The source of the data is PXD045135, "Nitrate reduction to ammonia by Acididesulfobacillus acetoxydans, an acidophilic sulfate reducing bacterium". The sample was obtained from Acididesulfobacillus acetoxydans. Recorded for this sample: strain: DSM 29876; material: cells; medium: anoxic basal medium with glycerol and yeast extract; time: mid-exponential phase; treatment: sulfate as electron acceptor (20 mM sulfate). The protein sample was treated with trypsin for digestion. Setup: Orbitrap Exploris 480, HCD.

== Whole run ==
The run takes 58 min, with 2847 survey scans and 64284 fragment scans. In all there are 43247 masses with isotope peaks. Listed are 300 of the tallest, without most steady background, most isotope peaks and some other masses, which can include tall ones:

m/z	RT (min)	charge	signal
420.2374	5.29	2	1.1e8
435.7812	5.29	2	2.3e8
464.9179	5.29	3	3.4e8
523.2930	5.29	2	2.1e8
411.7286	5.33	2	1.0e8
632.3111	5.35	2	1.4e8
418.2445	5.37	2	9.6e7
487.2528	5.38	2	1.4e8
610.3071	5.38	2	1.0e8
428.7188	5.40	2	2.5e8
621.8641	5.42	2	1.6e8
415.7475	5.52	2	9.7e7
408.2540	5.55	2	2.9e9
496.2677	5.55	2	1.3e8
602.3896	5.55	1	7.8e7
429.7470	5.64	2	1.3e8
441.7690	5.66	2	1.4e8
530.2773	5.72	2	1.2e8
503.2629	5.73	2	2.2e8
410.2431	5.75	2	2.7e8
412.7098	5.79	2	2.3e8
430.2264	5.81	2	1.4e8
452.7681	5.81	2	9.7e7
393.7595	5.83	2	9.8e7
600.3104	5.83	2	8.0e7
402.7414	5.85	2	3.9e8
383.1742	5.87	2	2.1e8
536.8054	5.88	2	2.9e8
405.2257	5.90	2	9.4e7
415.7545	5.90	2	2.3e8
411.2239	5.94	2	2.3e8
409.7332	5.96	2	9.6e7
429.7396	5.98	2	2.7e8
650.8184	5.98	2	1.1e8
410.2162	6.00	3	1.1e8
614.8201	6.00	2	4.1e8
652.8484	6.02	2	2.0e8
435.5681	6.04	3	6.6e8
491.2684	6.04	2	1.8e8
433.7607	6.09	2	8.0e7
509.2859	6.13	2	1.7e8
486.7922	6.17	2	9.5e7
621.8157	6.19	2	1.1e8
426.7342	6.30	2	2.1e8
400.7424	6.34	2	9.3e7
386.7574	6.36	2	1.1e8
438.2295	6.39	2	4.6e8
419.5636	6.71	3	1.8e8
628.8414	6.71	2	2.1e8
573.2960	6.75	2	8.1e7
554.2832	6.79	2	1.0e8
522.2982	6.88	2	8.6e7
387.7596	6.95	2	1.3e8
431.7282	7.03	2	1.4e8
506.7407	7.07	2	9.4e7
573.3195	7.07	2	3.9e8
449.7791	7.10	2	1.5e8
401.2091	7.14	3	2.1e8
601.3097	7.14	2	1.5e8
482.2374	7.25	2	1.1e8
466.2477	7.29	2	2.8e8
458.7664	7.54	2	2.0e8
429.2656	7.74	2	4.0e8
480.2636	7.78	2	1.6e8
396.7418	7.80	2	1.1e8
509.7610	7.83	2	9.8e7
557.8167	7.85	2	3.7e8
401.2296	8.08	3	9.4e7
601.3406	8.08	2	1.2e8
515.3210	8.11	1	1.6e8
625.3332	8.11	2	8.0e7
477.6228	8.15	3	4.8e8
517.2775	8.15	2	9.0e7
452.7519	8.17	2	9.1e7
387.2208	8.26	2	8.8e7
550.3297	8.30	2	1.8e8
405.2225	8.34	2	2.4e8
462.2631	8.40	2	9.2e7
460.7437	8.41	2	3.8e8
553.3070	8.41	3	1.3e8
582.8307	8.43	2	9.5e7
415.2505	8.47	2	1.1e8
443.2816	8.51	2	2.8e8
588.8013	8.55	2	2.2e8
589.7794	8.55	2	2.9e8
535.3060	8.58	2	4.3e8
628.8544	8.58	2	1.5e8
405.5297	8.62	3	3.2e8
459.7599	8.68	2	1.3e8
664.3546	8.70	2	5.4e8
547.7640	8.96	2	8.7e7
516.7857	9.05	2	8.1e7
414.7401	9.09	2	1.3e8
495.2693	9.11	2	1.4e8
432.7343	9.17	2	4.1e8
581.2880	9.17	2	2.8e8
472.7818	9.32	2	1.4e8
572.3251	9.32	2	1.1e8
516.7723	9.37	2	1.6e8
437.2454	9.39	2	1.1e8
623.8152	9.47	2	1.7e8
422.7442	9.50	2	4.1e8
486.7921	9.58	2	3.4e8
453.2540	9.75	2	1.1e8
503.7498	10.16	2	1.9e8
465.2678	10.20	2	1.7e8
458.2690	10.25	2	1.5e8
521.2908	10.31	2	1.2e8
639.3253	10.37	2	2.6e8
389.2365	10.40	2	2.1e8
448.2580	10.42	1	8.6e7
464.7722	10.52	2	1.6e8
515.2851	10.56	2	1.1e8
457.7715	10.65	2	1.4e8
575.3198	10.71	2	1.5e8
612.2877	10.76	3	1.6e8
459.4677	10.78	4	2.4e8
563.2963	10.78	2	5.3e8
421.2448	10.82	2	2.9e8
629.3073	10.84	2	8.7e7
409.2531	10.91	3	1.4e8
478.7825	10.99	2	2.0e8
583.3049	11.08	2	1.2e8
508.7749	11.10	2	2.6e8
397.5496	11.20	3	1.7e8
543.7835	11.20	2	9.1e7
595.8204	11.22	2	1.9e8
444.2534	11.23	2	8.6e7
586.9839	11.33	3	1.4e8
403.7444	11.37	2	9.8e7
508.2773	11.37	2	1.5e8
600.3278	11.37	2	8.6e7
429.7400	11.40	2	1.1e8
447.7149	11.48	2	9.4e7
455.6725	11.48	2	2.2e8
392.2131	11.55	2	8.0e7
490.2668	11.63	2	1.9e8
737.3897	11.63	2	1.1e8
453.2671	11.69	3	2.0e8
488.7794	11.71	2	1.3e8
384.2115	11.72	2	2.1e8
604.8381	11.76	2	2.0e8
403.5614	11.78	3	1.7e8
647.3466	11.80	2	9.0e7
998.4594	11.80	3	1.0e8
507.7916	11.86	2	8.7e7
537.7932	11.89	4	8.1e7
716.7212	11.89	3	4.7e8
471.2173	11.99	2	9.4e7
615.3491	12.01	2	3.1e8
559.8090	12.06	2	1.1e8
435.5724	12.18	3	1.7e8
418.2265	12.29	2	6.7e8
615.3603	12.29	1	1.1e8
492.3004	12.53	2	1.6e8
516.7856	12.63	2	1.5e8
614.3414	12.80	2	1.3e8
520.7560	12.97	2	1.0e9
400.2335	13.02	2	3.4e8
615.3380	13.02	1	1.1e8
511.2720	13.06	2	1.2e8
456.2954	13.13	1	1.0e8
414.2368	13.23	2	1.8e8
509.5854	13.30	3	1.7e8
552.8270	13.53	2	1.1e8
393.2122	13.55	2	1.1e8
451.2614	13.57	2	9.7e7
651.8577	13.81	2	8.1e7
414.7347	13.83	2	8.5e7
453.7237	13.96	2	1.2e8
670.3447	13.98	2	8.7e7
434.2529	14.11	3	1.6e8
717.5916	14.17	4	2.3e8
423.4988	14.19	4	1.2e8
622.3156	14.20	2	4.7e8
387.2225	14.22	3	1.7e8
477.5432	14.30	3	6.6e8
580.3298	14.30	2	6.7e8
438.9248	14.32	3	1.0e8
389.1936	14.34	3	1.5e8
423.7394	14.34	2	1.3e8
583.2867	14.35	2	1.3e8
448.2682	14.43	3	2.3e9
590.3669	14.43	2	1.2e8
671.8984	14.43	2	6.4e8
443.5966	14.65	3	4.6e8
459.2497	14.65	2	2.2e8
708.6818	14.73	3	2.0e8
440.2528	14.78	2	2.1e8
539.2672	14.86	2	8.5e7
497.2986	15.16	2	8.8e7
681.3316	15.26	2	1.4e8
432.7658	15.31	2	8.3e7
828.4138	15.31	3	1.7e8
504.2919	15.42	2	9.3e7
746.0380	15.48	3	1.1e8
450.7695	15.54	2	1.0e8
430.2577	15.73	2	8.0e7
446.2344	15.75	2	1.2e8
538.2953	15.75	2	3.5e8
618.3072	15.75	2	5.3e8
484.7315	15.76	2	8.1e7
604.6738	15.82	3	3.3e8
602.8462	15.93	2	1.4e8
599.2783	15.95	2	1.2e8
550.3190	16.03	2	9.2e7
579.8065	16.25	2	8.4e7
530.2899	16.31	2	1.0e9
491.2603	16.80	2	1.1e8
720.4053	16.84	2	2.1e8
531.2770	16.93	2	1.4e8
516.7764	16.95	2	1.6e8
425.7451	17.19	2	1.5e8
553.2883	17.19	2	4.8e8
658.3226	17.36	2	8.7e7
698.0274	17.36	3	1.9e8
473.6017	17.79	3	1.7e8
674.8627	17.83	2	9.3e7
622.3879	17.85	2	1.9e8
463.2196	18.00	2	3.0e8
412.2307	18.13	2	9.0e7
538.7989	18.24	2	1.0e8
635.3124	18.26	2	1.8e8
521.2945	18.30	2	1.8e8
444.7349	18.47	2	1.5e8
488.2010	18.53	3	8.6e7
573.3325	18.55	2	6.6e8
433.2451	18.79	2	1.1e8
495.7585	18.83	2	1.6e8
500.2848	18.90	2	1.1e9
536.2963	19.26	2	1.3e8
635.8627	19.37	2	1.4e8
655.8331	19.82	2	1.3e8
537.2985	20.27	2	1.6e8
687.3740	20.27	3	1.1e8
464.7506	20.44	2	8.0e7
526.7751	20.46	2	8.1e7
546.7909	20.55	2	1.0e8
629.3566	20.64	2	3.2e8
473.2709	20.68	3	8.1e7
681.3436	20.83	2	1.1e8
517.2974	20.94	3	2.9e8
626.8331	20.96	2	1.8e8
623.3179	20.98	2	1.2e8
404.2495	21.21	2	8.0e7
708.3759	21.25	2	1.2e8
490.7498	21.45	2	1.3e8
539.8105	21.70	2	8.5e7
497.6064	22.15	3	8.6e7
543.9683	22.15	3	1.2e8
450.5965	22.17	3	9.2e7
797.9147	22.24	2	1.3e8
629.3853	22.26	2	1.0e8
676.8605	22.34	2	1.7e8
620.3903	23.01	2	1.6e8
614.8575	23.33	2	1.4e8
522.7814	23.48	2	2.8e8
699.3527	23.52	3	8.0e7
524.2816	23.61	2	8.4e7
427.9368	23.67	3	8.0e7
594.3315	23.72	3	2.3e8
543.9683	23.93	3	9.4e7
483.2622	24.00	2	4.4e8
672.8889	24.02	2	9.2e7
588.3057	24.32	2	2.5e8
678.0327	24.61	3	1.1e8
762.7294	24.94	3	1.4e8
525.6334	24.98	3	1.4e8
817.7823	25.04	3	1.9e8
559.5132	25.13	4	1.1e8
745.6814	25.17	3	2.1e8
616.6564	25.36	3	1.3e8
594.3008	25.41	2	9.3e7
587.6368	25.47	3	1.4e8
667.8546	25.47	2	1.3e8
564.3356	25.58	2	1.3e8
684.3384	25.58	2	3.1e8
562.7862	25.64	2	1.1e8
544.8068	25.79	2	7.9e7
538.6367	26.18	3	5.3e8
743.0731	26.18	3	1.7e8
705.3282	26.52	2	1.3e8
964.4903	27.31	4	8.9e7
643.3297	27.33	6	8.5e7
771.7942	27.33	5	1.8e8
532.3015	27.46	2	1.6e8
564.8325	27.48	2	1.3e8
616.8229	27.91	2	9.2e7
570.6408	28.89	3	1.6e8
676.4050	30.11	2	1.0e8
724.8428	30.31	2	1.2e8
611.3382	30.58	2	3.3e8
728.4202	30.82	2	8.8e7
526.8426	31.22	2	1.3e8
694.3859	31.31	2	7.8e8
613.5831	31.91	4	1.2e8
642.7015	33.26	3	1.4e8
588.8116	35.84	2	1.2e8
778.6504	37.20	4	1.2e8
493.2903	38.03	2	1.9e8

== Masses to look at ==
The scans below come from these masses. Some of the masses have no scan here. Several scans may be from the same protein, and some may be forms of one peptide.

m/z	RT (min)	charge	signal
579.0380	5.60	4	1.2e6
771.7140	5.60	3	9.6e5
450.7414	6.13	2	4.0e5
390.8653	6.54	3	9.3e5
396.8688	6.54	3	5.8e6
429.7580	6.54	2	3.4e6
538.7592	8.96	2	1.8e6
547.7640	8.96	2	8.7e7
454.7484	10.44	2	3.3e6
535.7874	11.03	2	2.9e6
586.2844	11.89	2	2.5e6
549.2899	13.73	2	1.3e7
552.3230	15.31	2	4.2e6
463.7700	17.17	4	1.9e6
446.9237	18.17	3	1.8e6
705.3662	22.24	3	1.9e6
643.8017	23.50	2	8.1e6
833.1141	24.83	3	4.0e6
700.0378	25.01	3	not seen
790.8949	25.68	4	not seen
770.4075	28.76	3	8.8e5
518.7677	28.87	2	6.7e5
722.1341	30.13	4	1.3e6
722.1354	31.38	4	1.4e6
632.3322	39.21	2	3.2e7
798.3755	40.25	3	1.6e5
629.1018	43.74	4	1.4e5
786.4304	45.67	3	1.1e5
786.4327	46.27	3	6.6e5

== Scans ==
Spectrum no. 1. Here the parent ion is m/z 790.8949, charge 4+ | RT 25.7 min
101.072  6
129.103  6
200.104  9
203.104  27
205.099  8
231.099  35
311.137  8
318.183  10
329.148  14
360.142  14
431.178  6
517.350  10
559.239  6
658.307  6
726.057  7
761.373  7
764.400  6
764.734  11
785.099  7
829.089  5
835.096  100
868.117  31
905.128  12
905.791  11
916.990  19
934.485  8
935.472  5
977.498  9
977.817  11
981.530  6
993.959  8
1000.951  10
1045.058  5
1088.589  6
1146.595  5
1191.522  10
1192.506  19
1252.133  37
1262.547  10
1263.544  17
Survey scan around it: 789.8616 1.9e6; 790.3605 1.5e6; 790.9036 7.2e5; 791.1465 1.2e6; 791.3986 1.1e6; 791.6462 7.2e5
Proposed sequence: TEEAQVPDDSGAKPENLSLDREFDKLTR [probable]
Fragment annotation: imm Q (101.07), int(AQ) (200.10), a2 (203.10), b2 (231.10), int(EAQ-H2O) (311.14), int(EAQ) (329.15), b3 (360.14), b4 (431.18), y4 (517.35), b5 (559.24), b6 (658.31), y19^3 (726.06), y20^3 (764.40), y20^3+i (764.73), y22^3 (835.10), y23^3 (868.12), y15^2 (916.99), y25^3 (934.49), y26^3 (977.50), y18^2 (1045.06), y19^2 (1088.59), y22^2 (1252.13)

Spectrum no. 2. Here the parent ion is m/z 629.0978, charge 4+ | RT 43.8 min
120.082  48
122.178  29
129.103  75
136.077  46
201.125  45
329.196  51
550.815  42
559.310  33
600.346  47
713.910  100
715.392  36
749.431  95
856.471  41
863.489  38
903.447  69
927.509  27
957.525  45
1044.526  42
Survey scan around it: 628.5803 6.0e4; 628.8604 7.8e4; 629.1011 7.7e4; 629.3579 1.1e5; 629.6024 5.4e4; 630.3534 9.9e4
Proposed sequence: RTPGFTGADLANLVNEAALLSARR [probable]
Fragment annotation: imm F (120.08), int(LS) (201.13), y10^2 (550.82), y11^2 (600.35), y13^2 (713.91), y14^2 (749.43), y16^2 (863.49), b9 (903.45), y18^2 (927.51)

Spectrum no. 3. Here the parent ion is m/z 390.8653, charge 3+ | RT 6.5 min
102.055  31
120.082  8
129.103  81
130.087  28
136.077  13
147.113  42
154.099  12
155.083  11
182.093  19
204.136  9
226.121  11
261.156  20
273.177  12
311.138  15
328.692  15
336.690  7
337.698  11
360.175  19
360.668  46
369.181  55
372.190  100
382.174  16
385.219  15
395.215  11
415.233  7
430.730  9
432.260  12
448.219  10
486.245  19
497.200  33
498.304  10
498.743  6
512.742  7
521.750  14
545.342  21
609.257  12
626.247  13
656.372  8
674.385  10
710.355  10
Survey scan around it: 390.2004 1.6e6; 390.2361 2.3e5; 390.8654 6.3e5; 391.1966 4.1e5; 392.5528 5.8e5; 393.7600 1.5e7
Proposed sequence: QAE(-h2o)ADELREK [probable]
Fragment annotation: imm E (102.06), y1-H2O (129.10), y1-NH3 (130.09), y1 (147.11), b2-H2O (182.09), y4^2 (273.18), b3 (311.14), y5-H2O^2 (328.69), y5^2 (337.70), b4 (382.17), y6^2 (395.22), y3-NH3 (415.23), y7^2 (430.73), y3 (432.26), b8^2 (448.22), y8^2 (486.25), b5 (497.20), b9^2 (512.74), y4 (545.34), b6 (626.25), y5-H2O (656.37), y5 (674.39)

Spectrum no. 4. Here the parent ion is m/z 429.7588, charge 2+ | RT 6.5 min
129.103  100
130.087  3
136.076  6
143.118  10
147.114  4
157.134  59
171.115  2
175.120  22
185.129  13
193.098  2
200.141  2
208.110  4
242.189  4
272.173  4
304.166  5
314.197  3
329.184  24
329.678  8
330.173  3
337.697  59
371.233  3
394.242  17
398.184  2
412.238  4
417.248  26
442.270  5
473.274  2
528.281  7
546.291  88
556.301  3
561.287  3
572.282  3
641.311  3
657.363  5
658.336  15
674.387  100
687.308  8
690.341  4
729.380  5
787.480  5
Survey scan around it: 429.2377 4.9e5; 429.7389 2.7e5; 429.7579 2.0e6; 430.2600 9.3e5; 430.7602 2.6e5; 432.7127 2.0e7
Proposed sequence: ALKEIER [secure]
Fragment annotation: a2 (157.13), y1 (175.12), b2 (185.13), int(LK) (242.19), y2 (304.17), y5-NH3^2 (329.18), y5^2 (337.70), int(LKE) (371.23), y6^2 (394.24), y3 (417.25), b4 (442.27), y4-H2O (528.28), y4 (546.29), y5-NH3 (657.36), y5 (674.39), y6 (787.48)

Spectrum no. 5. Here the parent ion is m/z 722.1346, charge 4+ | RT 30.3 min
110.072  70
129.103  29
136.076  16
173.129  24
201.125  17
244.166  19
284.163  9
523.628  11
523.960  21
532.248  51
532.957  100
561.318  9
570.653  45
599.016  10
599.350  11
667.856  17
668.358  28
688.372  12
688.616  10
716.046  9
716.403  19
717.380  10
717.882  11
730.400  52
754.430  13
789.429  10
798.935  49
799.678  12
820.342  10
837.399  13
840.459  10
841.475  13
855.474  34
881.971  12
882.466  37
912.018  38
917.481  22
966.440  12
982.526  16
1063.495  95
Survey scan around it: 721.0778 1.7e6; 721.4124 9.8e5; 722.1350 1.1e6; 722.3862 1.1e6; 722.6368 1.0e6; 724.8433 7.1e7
Proposed sequence: RLIQGGETKEYLAHLIPEGGYNAMPK [probable]
Fragment annotation: imm H (110.07), y1-H2O (129.10), imm Y (136.08), y2 (244.17), y10^2 (532.25), b14^3 (532.96), b15^3 (570.65), parent-NH3^4 (717.88), b13^2 (730.40), b7 (754.43), b14^2 (798.94), y8 (837.40), b8 (855.47), b16^2 (912.02), y9 (966.44), y10 (1063.50)

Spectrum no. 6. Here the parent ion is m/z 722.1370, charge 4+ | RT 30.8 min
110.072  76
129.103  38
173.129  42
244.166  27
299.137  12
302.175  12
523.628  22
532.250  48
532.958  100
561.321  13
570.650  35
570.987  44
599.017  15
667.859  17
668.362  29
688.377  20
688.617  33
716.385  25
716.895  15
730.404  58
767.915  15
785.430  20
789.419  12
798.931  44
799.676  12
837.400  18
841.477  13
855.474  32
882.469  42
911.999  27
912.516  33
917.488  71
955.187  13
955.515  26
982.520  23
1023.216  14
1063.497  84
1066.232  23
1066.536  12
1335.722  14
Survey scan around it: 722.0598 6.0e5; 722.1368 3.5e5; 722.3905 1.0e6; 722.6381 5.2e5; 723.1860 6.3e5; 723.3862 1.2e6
Same precursor as scan 5. Recurring here: that scan's b13^2, b14^2, b14^3, b15^3, y2, y8, y10 and y10^2.
Proposed sequence: RLIQGGETKEYLAHLIPEGGYNAMPK [probable]
Fragment annotation: imm H (110.07), y1-H2O (129.10), y2 (244.17), y10^2 (532.25), b14^3 (532.96), b15^3 (570.65), b15^3+i (570.99), b13^2 (730.40), b14^2 (798.93), y8 (837.40), b8 (855.47), y10 (1063.50), y19^2 (1066.54)

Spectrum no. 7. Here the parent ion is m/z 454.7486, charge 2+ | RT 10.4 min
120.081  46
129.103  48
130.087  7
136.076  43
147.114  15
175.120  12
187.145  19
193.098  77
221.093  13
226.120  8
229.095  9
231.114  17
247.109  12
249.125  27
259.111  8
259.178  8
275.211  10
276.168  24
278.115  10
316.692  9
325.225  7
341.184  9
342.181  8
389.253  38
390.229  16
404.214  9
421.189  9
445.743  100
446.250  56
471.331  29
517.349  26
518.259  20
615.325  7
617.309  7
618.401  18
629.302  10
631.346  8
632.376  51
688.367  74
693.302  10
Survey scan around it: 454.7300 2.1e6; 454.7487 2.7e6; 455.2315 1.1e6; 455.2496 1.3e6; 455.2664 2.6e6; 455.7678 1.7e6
Proposed sequence: EFDKLTR [secure]
Fragment annotation: imm F (120.08), y1 (175.12), a2 (249.13), b2-H2O (259.11), y4^2 (259.18), y2 (276.17), y5^2 (316.69), y3 (389.25), y6^2 (390.23), parent-H2O^2 (445.74), y4 (517.35), y5 (632.38)
Probably co-isolated: GYGLNGAEK, charge 2, m/z 454.73; its peaks: y1 (147.11), b2 (221.09), b3 (278.12), y4 (404.21), y5 (518.26), y6 (631.35), y7 (688.37)

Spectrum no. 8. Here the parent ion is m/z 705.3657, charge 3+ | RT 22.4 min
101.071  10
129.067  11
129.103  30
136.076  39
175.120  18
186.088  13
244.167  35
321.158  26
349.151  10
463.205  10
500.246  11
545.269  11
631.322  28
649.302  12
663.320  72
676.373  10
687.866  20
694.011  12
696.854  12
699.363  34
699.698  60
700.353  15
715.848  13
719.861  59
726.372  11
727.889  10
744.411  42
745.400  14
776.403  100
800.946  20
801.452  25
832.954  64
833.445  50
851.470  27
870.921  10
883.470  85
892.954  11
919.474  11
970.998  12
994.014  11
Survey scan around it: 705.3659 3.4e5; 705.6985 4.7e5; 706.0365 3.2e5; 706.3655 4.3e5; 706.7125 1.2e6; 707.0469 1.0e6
Proposed sequence: AGGYTLLLPKEDRNYM(ox)TR [probable]
Fragment annotation: a2 (101.07), b2 (129.07), imm Y (136.08), y1 (175.12), b3 (186.09), a4 (321.16), b4 (349.15), b6-H2O (545.27), y10-CH4SO^2 (631.32), y10^2 (663.32), b7 (676.37), y11-CH4SO^2 (687.87), parent-H2O^3 (699.36), parent-NH3^3 (699.70), y11^2 (719.86), y12^2 (776.40), y13-CH4SO^2 (800.95), y13-CH4SO^2+i (801.45), y13^2 (832.95), y14-CH4SO^2 (851.47), y14^2 (883.47)

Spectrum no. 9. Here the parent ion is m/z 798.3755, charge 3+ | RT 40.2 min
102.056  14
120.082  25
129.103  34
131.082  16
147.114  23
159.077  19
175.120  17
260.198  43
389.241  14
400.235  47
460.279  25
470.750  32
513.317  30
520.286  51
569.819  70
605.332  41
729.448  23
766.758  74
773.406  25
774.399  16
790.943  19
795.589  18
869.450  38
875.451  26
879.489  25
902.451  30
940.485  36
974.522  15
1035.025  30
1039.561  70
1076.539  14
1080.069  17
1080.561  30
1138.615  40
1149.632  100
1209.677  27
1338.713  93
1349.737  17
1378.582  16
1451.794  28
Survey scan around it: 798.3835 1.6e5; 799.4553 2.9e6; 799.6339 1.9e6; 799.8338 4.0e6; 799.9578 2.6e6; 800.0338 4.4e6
Proposed sequence: EWEPHVLNEEDLEEMLGAPR [probable]
Fragment annotation: a1 (102.06), y1 (175.12), y4 (400.24), y5 (513.32), y7 (773.41), y8 (902.45), b11 (1378.58)

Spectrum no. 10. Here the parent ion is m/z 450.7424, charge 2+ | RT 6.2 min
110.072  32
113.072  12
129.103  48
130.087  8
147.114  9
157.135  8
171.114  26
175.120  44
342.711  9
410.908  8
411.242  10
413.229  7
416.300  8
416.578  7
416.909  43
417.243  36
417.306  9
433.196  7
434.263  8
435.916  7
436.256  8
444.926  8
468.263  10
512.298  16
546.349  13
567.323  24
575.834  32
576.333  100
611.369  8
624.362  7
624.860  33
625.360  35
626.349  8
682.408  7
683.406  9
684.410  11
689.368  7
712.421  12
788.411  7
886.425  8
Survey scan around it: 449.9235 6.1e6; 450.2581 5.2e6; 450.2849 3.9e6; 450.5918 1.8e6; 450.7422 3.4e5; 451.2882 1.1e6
Proposed sequence: GMTVVHTR [secure]
Fragment annotation: imm H (110.07), y1 (175.12), y3 (413.23), y4 (512.30), y5 (611.37), y6 (712.42)

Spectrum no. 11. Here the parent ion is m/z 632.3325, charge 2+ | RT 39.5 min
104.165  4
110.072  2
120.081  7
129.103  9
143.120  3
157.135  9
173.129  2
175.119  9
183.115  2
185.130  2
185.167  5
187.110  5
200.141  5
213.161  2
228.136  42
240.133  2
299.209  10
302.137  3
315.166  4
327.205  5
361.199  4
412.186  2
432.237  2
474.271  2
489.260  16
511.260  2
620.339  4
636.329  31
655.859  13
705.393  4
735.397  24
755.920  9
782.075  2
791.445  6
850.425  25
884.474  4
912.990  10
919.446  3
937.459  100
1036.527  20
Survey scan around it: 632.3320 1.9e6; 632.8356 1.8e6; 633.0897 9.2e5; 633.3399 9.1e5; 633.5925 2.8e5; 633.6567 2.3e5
Proposed sequence: GGLVSDVFGAWR [secure]
Fragment annotation: imm F (120.08), y1 (175.12), int(LV-CO) (185.17), int(VS) (187.11), a3 (200.14), int(LV) (213.16), b3 (228.14), a4 (299.21), int(VSD) (302.14), b4 (327.21), y2 (361.20), y3 (432.24), y4 (489.26), y5 (636.33), y6 (735.40), y7 (850.43), y8-H2O (919.45), y8 (937.46), y9 (1036.53)

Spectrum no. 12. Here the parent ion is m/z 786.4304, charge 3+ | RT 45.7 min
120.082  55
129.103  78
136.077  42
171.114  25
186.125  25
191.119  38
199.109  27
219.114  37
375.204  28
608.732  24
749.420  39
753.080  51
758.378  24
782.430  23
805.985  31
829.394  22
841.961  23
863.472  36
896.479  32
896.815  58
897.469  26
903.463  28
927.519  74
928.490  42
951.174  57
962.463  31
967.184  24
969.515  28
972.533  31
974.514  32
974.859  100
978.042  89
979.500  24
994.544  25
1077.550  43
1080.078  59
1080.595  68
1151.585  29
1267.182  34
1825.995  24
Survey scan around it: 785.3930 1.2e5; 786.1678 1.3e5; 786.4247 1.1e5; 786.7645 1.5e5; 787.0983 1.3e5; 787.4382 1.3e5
Relative to scan 2, the neutral mass is about 156.09 Da lighter. Shared peaks include that scan's y14^2, y16^2 and y18^2.
Proposed sequence: TPGFTGADLANLVNEAALLSARR [probable]
Fragment annotation: imm F (120.08), a2 (171.11), b2 (199.11), y14^2 (749.42), y15^2 (805.99), y16^2 (863.47), y18^2 (927.52), y19-NH3^2 (969.52), y19^2 (978.04), y21^2 (1080.08)

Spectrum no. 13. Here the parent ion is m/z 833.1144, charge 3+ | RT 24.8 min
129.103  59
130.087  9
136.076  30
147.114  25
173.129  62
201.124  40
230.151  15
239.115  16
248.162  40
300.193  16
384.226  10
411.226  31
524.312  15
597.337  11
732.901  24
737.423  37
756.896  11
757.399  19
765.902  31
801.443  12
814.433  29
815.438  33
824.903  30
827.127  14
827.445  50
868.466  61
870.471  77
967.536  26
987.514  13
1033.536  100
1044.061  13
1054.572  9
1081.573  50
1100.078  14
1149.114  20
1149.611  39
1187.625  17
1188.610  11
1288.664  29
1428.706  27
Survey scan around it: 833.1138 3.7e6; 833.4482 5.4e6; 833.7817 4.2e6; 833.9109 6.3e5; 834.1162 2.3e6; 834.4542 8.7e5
Proposed sequence: TVVIERGDYPGTKNVMGGVLYTK [secure]
Fragment annotation: y1-H2O (129.10), y1-NH3 (130.09), imm Y (136.08), y1 (147.11), a2 (173.13), b2 (201.12), y2-H2O (230.15), y2 (248.16), b3 (300.19), int(PGTK) (384.23), y3 (411.23), y4 (524.31), int(PGTKNV) (597.34), y14^2 (732.90), y7 (737.42), b14-H2O^2 (756.90), b14-H2O^2+i (757.40), b14^2 (765.90), y15^2 (814.43), b15^2 (815.44), parent-NH3^3 (827.45), y8 (868.47), b8 (870.47), y9 (967.54), b19^2 (987.51), b9 (1033.54), b20^2 (1044.06), y10 (1081.57), y21^2 (1149.11), y21^2+i (1149.61), b12 (1288.66)

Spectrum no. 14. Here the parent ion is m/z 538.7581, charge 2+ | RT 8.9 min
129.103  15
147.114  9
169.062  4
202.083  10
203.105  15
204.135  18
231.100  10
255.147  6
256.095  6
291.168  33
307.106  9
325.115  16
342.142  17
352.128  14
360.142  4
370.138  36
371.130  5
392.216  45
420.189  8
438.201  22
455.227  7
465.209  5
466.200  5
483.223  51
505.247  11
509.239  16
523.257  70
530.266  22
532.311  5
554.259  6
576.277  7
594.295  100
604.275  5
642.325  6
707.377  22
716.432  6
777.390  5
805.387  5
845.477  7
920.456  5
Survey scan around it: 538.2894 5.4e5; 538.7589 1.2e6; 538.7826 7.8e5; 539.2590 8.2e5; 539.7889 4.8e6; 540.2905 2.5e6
Proposed sequence: EGS(-h2o)NLAMTSGK [uncertain]; alternatively E(-h2o)GSNLAMTSGK [uncertain]
Too few site-determining ions to place the modification firmly.
Fragment annotation for the first candidate: y1-H2O (129.10), y1 (147.11), b2-H2O (169.06), y2 (204.14), b3 (256.10), y3 (291.17), a4 (342.14), b4-H2O (352.13), b4 (370.14), y4 (392.22), a5 (455.23), b5-H2O (465.21), b5-NH3 (466.20), b5 (483.22), y5-H2O (505.25), y5 (523.26), b6 (554.26), y6 (594.30), y7 (707.38)

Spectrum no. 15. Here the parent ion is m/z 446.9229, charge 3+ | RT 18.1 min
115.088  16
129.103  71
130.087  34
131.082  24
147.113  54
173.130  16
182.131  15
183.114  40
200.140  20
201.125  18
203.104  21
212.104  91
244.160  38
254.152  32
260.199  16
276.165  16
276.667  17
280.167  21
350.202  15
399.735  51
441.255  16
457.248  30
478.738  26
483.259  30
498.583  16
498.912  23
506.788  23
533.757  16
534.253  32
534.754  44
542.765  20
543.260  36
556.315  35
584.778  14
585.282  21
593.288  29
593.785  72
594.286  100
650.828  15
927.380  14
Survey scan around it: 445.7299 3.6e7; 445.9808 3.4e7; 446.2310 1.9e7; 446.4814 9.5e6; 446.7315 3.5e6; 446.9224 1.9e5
Proposed sequence: QVVVDVPDVRGR [secure]
Fragment annotation: a2 (200.14), y4^2 (244.16), y6^2 (350.20), y7^2 (399.74), parent-NH3^3 (441.26), y8^2 (457.25), y9^2 (506.79), y10^2 (556.32)

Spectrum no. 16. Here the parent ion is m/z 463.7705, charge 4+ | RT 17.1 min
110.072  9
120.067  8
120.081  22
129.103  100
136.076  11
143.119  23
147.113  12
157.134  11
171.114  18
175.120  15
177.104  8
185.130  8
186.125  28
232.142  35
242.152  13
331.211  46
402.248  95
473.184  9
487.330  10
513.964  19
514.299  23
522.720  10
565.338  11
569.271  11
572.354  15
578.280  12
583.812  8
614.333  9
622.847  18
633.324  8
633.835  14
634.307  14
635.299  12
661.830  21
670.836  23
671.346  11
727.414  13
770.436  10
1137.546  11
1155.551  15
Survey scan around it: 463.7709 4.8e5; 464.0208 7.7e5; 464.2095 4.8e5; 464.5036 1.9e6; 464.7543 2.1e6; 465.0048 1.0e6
Proposed sequence: not identified

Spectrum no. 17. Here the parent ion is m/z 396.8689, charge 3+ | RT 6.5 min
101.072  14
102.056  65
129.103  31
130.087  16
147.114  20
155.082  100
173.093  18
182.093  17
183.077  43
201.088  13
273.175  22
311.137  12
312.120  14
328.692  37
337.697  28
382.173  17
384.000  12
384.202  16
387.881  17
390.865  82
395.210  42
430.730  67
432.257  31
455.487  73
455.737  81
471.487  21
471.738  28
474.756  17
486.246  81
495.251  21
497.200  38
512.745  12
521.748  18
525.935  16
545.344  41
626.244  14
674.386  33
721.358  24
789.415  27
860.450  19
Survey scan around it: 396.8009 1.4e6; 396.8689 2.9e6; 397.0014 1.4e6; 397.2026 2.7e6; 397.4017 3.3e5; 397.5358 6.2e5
Against scan 3, the neutral mass is about 18.01 Da heavier. Recurring here: that scan's y1, y3, y4, y4^2, y5, y5^2, y6^2 and y7^2. Moved by the same mass, divided by the ion's charge: scan 3's b9^2 to 521.75, y8^2 to 495.25.
Proposed sequence: QAEADELREK [secure]
Fragment annotation: a1 (101.07), imm E (102.06), y1-H2O (129.10), y1-NH3 (130.09), y1 (147.11), int(AE-CO) (173.09), b2-H2O (182.09), b2-NH3 (183.08), int(AE) (201.09), y4^2 (273.18), b3-H2O (311.14), b3-NH3 (312.12), y5-H2O^2 (328.69), y5^2 (337.70), b4-H2O (382.17), parent-H2O^3 (390.87), y6^2 (395.21), y7^2 (430.73), y3 (432.26), y8-H2O^2 (486.25), y8^2 (495.25), b5-H2O (497.20), b9-H2O^2 (512.75), b9^2 (521.75), y4 (545.34), b6-H2O (626.24), y5 (674.39), y6 (789.42), y7 (860.45)

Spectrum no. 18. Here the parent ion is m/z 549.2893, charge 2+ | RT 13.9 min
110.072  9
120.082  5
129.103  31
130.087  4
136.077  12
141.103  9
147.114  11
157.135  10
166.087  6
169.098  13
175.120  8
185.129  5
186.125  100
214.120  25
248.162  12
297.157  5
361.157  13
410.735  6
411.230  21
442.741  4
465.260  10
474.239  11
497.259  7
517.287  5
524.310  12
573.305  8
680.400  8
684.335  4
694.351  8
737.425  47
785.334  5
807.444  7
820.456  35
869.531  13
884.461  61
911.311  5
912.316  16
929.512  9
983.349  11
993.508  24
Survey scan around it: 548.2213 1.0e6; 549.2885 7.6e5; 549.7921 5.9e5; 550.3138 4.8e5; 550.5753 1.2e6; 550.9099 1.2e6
Relative to scan 13, this peptide measures about 1399.76 Da lighter. The peaks in common include scan 13's y1, y2, y3, y4 and y7.
Proposed sequence: NVM(ox)GGVLYTK [secure]
Fragment annotation: y1-H2O (129.10), y1-NH3 (130.09), imm Y (136.08), y1 (147.11), a2 (186.13), b2 (214.12), y2 (248.16), b3-CH4SO (297.16), b3 (361.16), y8-CH4SO^2 (410.74), y3 (411.23), y8^2 (442.74), parent-CH4SO^2 (517.29), y4 (524.31), y6 (680.40), y7 (737.43), y8 (884.46)

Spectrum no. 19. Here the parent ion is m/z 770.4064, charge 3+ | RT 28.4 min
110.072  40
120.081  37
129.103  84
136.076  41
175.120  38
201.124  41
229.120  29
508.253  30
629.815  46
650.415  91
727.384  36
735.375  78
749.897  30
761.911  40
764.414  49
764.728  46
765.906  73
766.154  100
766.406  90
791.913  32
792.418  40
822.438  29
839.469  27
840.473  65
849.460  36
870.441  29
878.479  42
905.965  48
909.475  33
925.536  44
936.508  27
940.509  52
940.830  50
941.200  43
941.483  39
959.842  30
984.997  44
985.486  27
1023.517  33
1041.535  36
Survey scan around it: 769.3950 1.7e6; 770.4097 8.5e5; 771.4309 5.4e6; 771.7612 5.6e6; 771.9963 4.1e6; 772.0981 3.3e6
Proposed sequence: EYLAHLIPEGGYNAMPKLHR [uncertain]
Fragment annotation: imm H (110.07), imm Y (136.08), y1 (175.12), y5 (650.42), b6 (727.38), y13^2 (735.38), parent-H2O^3 (764.41), parent-NH3^3 (764.73), y14^2 (791.91), y14^2+i (792.42), b7 (840.47)

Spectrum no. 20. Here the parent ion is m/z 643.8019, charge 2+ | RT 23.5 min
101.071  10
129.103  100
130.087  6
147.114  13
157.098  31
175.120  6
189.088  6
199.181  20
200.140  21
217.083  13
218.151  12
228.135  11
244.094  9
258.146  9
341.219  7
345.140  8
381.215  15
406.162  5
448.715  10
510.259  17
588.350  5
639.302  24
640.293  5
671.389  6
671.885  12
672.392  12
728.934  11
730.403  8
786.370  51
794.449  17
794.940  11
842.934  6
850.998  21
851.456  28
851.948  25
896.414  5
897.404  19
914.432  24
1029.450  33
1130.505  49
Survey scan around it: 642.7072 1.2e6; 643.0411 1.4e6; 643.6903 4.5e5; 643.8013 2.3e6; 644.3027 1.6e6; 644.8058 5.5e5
Proposed sequence: GVTDQFEEYAK [secure]
Fragment annotation: imm Q (101.07), a2 (129.10), y1-NH3 (130.09), y1 (147.11), b2 (157.10), int(TD-CO) (189.09), y2-H2O (200.14), int(TD) (217.08), y2 (218.15), int(DQ) (244.09), b3 (258.15), int(TDQ) (345.14), y3 (381.22), int(FEE) (406.16), y7-H2O^2 (448.72), y4 (510.26), y5 (639.30), y6 (786.37), y7-H2O (896.41), y7-NH3 (897.40), y7 (914.43), y8 (1029.45), y9 (1130.51)

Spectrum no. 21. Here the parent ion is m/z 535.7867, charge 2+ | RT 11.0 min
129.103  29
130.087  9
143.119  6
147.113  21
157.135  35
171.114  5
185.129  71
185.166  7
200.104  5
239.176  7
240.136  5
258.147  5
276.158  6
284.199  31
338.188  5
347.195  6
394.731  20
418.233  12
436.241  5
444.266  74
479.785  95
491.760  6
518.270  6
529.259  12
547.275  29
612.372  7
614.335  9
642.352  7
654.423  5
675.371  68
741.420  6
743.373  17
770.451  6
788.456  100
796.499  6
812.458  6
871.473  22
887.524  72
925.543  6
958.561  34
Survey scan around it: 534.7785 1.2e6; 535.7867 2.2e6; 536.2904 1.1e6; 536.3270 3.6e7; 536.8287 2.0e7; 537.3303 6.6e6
Proposed sequence: AQKEYYLR [probable]
Fragment annotation: b2 (200.10), y6^2 (436.24), y7-NH3^2 (491.76), y4 (614.34), y5 (743.37), y6 (871.47)
Probably co-isolated: IAVLKEAAEK, charge 2, m/z 536.33; its peaks: y1 (147.11), b2 (185.13), y2 (276.16), b3 (284.20), y3 (347.20), y4 (418.23), y5 (547.28), b6 (654.42), y6 (675.37), y7 (788.46), b8 (796.50), y8 (887.52), b9 (925.54), y9 (958.56)

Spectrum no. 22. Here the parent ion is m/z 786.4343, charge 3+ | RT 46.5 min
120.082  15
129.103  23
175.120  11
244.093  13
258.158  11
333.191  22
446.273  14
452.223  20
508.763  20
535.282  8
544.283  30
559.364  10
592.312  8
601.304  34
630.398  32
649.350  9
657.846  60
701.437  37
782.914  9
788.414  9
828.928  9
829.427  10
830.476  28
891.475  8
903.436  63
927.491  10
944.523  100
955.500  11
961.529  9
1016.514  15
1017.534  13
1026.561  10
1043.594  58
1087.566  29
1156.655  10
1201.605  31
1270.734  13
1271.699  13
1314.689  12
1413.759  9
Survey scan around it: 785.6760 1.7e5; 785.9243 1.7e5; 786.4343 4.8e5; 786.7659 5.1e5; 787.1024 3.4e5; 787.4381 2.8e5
Proposed sequence: RTPGFTGADLANLVNEAALLSAR [probable]
Fragment annotation: imm F (120.08), y1 (175.12), int(NE) (244.09), b2 (258.16), y3 (333.19), y4 (446.27), b9^2 (452.22), b10^2 (508.76), b11-H2O^2 (535.28), b11^2 (544.28), y5 (559.36), b12^2 (601.30), y6 (630.40), b13^2 (657.85), y7 (701.44), b8 (788.41), b16^2 (828.93), b16^2+i (829.43), y8 (830.48), y18-NH3^2 (891.48), b9 (903.44), y9-NH3 (927.49), y9 (944.52), b10 (1016.51), y10-NH3 (1026.56), y10 (1043.59), b11 (1087.57), b12 (1201.61), y12 (1270.73), b13 (1314.69), b14 (1413.76)

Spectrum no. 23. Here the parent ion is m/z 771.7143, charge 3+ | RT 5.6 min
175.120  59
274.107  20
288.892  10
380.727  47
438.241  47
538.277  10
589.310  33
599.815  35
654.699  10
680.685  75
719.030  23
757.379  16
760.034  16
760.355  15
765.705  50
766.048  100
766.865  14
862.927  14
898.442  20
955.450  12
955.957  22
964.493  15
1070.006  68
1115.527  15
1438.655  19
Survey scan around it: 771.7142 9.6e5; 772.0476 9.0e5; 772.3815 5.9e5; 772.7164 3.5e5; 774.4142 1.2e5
Proposed sequence: ASDLNAENSGRPPEDRETAKR [probable]
Fragment annotation: y1 (175.12), b3 (274.11), y6^2 (380.73), y7^2 (438.24), y10^2 (599.82), y18^3 (680.69), y19^3 (719.03), parent-H2O^3 (765.71), parent-NH3^3 (766.05), y15-NH3^2 (862.93), y16-NH3^2 (898.44), y17-NH3^2 (955.45), y17-NH3^2+i (955.96), b20^2 (1070.01), b11 (1115.53), b14 (1438.66)

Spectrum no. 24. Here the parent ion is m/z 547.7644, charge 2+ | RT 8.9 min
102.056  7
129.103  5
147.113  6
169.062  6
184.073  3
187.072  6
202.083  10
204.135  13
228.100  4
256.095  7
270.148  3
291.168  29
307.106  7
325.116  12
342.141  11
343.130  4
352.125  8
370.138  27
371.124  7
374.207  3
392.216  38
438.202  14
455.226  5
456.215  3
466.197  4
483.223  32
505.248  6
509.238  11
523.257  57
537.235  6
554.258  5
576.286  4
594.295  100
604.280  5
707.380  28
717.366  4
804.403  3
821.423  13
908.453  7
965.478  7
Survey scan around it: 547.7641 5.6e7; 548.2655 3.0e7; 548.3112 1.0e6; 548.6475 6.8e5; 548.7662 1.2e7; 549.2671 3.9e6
Proposed sequence: EGSNLAMTSGK [secure]
Fragment annotation: a1 (102.06), y1-H2O (129.10), y1 (147.11), b2-H2O (169.06), int(SN-H2O) (184.07), b2 (187.07), int(SN) (202.08), y2 (204.14), b3-H2O (256.10), y3 (291.17), b4-H2O (370.14), b4-NH3 (371.12), y4-H2O (374.21), y4 (392.22), b5-H2O (483.22), y5-H2O (505.25), y5 (523.26), b6-H2O (554.26), y6-H2O (576.29), y6 (594.30), y7 (707.38), y8-NH3 (804.40), y8 (821.42), y9 (908.45), y10 (965.48)

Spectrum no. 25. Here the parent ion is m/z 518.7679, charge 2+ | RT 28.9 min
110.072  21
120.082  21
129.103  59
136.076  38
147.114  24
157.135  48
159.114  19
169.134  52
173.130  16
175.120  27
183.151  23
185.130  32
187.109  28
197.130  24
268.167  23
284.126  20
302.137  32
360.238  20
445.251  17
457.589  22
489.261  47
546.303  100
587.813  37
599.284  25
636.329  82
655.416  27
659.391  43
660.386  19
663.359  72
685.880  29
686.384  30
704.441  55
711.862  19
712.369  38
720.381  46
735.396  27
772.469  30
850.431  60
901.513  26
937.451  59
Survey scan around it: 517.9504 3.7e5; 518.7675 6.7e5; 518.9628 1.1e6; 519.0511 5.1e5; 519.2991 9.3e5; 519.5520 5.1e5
Compared with scan 11, this peptide measures about 227.13 Da lighter. Shared peaks include that scan's y1, y4, y5, y6, y7 and y8.
Proposed sequence: VSDVFGAWR [secure]
Fragment annotation: imm F (120.08), a2 (159.11), y1 (175.12), b2 (187.11), b3-H2O (284.13), b3 (302.14), y4 (489.26), y5 (636.33), y6 (735.40), y7 (850.43), y8 (937.45)

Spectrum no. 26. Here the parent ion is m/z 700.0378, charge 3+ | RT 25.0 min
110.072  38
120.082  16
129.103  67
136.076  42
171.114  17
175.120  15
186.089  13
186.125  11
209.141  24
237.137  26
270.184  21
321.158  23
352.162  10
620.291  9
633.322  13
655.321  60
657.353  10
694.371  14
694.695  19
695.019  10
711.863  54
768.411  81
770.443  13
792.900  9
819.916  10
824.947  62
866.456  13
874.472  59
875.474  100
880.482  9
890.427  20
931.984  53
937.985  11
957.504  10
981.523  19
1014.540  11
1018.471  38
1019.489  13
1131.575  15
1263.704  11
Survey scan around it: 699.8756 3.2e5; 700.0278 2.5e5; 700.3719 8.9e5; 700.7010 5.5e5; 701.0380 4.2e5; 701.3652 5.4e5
Compared with scan 8, this peptide measures about 15.98 Da lighter. The peaks in common include that scan's b3 and y1. Shifted by that mass, divided by the ion's charge: that scan's y10^2 to 655.32, y11^2 to 711.86, y12^2 to 768.41, y13^2 to 824.95, y14^2 to 875.47.
Proposed sequence: AGGYTLLLPKEDRNYMTR [probable]
Fragment annotation: imm Y (136.08), y1 (175.12), b3 (186.09), y10^2 (655.32), parent-NH3^3 (694.37), y11^2 (711.86), y12^2 (768.41), y13^2 (824.95), y14-H2O^2 (866.46), y14^2 (875.47)

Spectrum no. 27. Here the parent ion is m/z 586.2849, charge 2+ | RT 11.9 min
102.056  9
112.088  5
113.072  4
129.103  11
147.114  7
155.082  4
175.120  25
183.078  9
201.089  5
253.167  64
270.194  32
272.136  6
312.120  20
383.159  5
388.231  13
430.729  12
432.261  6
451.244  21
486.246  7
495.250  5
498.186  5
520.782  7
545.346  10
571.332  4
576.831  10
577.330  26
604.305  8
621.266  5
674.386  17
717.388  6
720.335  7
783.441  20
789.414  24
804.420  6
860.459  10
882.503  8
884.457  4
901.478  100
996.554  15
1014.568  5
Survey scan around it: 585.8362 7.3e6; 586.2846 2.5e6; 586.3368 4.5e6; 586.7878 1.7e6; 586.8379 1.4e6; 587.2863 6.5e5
Compared with scan 17, this peptide measures about 17.03 Da lighter. Shared peaks include that scan's y1, y3, y4, y5, y6, y7, y7^2 and y8^2.
Proposed sequence: (pyro)-QAEADELREK [secure]
Fragment annotation: imm E (102.06), imm R-NH3 (112.09), y1-H2O (129.10), y1 (147.11), a2 (155.08), b2 (183.08), b3 (312.12), b4 (383.16), y7^2 (430.73), y3 (432.26), y8-H2O^2 (486.25), y8^2 (495.25), b5 (498.19), y4 (545.35), y5 (674.39), y6 (789.41), y7 (860.46)
Probably co-isolated: LRPSLSEVNR, charge 2, m/z 585.84; its peaks: y1 (175.12), b2 (270.19), y3 (388.23), y5 (604.31), y6 (717.39), b7 (783.44), y7 (804.42), y8 (901.48), b9 (996.55)

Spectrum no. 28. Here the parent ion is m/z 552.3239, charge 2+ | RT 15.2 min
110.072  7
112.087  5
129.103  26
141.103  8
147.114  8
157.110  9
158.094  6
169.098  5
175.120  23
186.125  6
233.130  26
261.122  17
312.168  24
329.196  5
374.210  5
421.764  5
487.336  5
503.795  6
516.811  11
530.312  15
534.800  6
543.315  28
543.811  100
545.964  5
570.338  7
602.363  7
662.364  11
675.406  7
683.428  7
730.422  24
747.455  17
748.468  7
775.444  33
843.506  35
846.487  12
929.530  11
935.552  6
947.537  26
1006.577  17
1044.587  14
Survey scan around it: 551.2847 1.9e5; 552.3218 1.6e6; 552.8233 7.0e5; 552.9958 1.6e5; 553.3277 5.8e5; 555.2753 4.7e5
Proposed sequence: RTYIGALPGR [secure]
Fragment annotation: imm R-NH3 (112.09), y1-H2O (157.11), y1-NH3 (158.09), y1 (175.12), y3-NH3 (312.17), y3 (329.20), parent-H2O^2 (543.32), parent-NH3^2 (543.81), y6 (570.34), b6 (662.36), y7 (683.43), a7 (747.46), b7 (775.44), y8 (846.49), b9 (929.53), y9 (947.54)

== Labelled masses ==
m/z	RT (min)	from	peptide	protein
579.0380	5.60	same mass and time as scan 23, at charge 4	ASDLNAENSGRPPEDRETAKR	prfC
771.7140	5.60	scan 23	ASDLNAENSGRPPEDRETAKR	prfC
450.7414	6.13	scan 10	GMTVVHTR	prfC
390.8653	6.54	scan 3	QAE(-h2o)ADELREK	lon
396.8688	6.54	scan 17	QAEADELREK	lon
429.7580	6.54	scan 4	ALKEIER	lon
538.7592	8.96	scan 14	EGS(-h2o)NLAMTSGK (site uncertain)	Protein FixC (A0A8S0VXG4)
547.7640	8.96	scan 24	EGSNLAMTSGK	Protein FixC (A0A8S0VXG4)
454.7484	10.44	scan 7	EFDKLTR	ftsH
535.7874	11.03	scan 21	AQKEYYLR	lon
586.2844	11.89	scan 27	(pyro)-QAEADELREK	lon
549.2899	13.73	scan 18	NVM(ox)GGVLYTK	Protein FixC (A0A8S0VXG4)
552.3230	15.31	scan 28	RTYIGALPGR	lon
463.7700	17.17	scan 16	unassigned	-
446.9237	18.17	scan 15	QVVVDVPDVRGR	ftsH
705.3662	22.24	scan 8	AGGYTLLLPKEDRNYM(ox)TR	ftsH
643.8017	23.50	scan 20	GVTDQFEEYAK	lon
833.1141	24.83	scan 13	TVVIERGDYPGTKNVMGGVLYTK	Protein FixC (A0A8S0VXG4)
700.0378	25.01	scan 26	AGGYTLLLPKEDRNYMTR	ftsH
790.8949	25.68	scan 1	TEEAQVPDDSGAKPENLSLDREFDKLTR	ftsH
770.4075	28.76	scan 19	EYLAHLIPEGGYNAMPKLHR (uncertain)	Protein FixC (A0A8S0VXG4), if the peptide is right
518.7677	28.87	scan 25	VSDVFGAWR	Protein FixC (A0A8S0VXG4)
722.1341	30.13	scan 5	RLIQGGETKEYLAHLIPEGGYNAMPK	Protein FixC (A0A8S0VXG4)
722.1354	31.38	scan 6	RLIQGGETKEYLAHLIPEGGYNAMPK	Protein FixC (A0A8S0VXG4)
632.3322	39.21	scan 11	GGLVSDVFGAWR	Protein FixC (A0A8S0VXG4)
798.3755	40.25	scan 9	EWEPHVLNEEDLEEMLGAPR	lon
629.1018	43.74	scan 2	RTPGFTGADLANLVNEAALLSARR	ftsH
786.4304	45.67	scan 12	TPGFTGADLANLVNEAALLSARR	ftsH
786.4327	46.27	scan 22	RTPGFTGADLANLVNEAALLSAR	ftsH

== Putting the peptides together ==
- Scans 1, 2, 7, 8, 12, 15, 22 and 26: 7 peptides of ATP-dependent zinc metalloprotease FtsH (ftsH, A0A8S0W6J9). These scans cover residues 321-332, 357-380, 447-464 and 625-652 of its 658 residues.
- Scans 3, 4, 9, 17, 20, 21, 27 and 28: 6 peptides of Lon protease (lon, A0A8S0WDQ5). These scans cover residues 130-140, 221-228, 245-254, 268-274, 393-402 and 561-580 of its 804 residues.
- Scans 5, 6, 11, 13, 14, 18, 24 and 25: 6 peptides of Protein FixC (DEACI_2543, A0A8S0VXG4). These scans cover residues 29-51, 266-291, 313-323 and 416-427 of its 431 residues. Scan 19 may belong here too.
- Scans 10 and 23: 2 peptides of Peptide chain release factor 3 (prfC, A0A8S0Y386). These scans cover residues 3-23 and 349-356 of its 552 residues.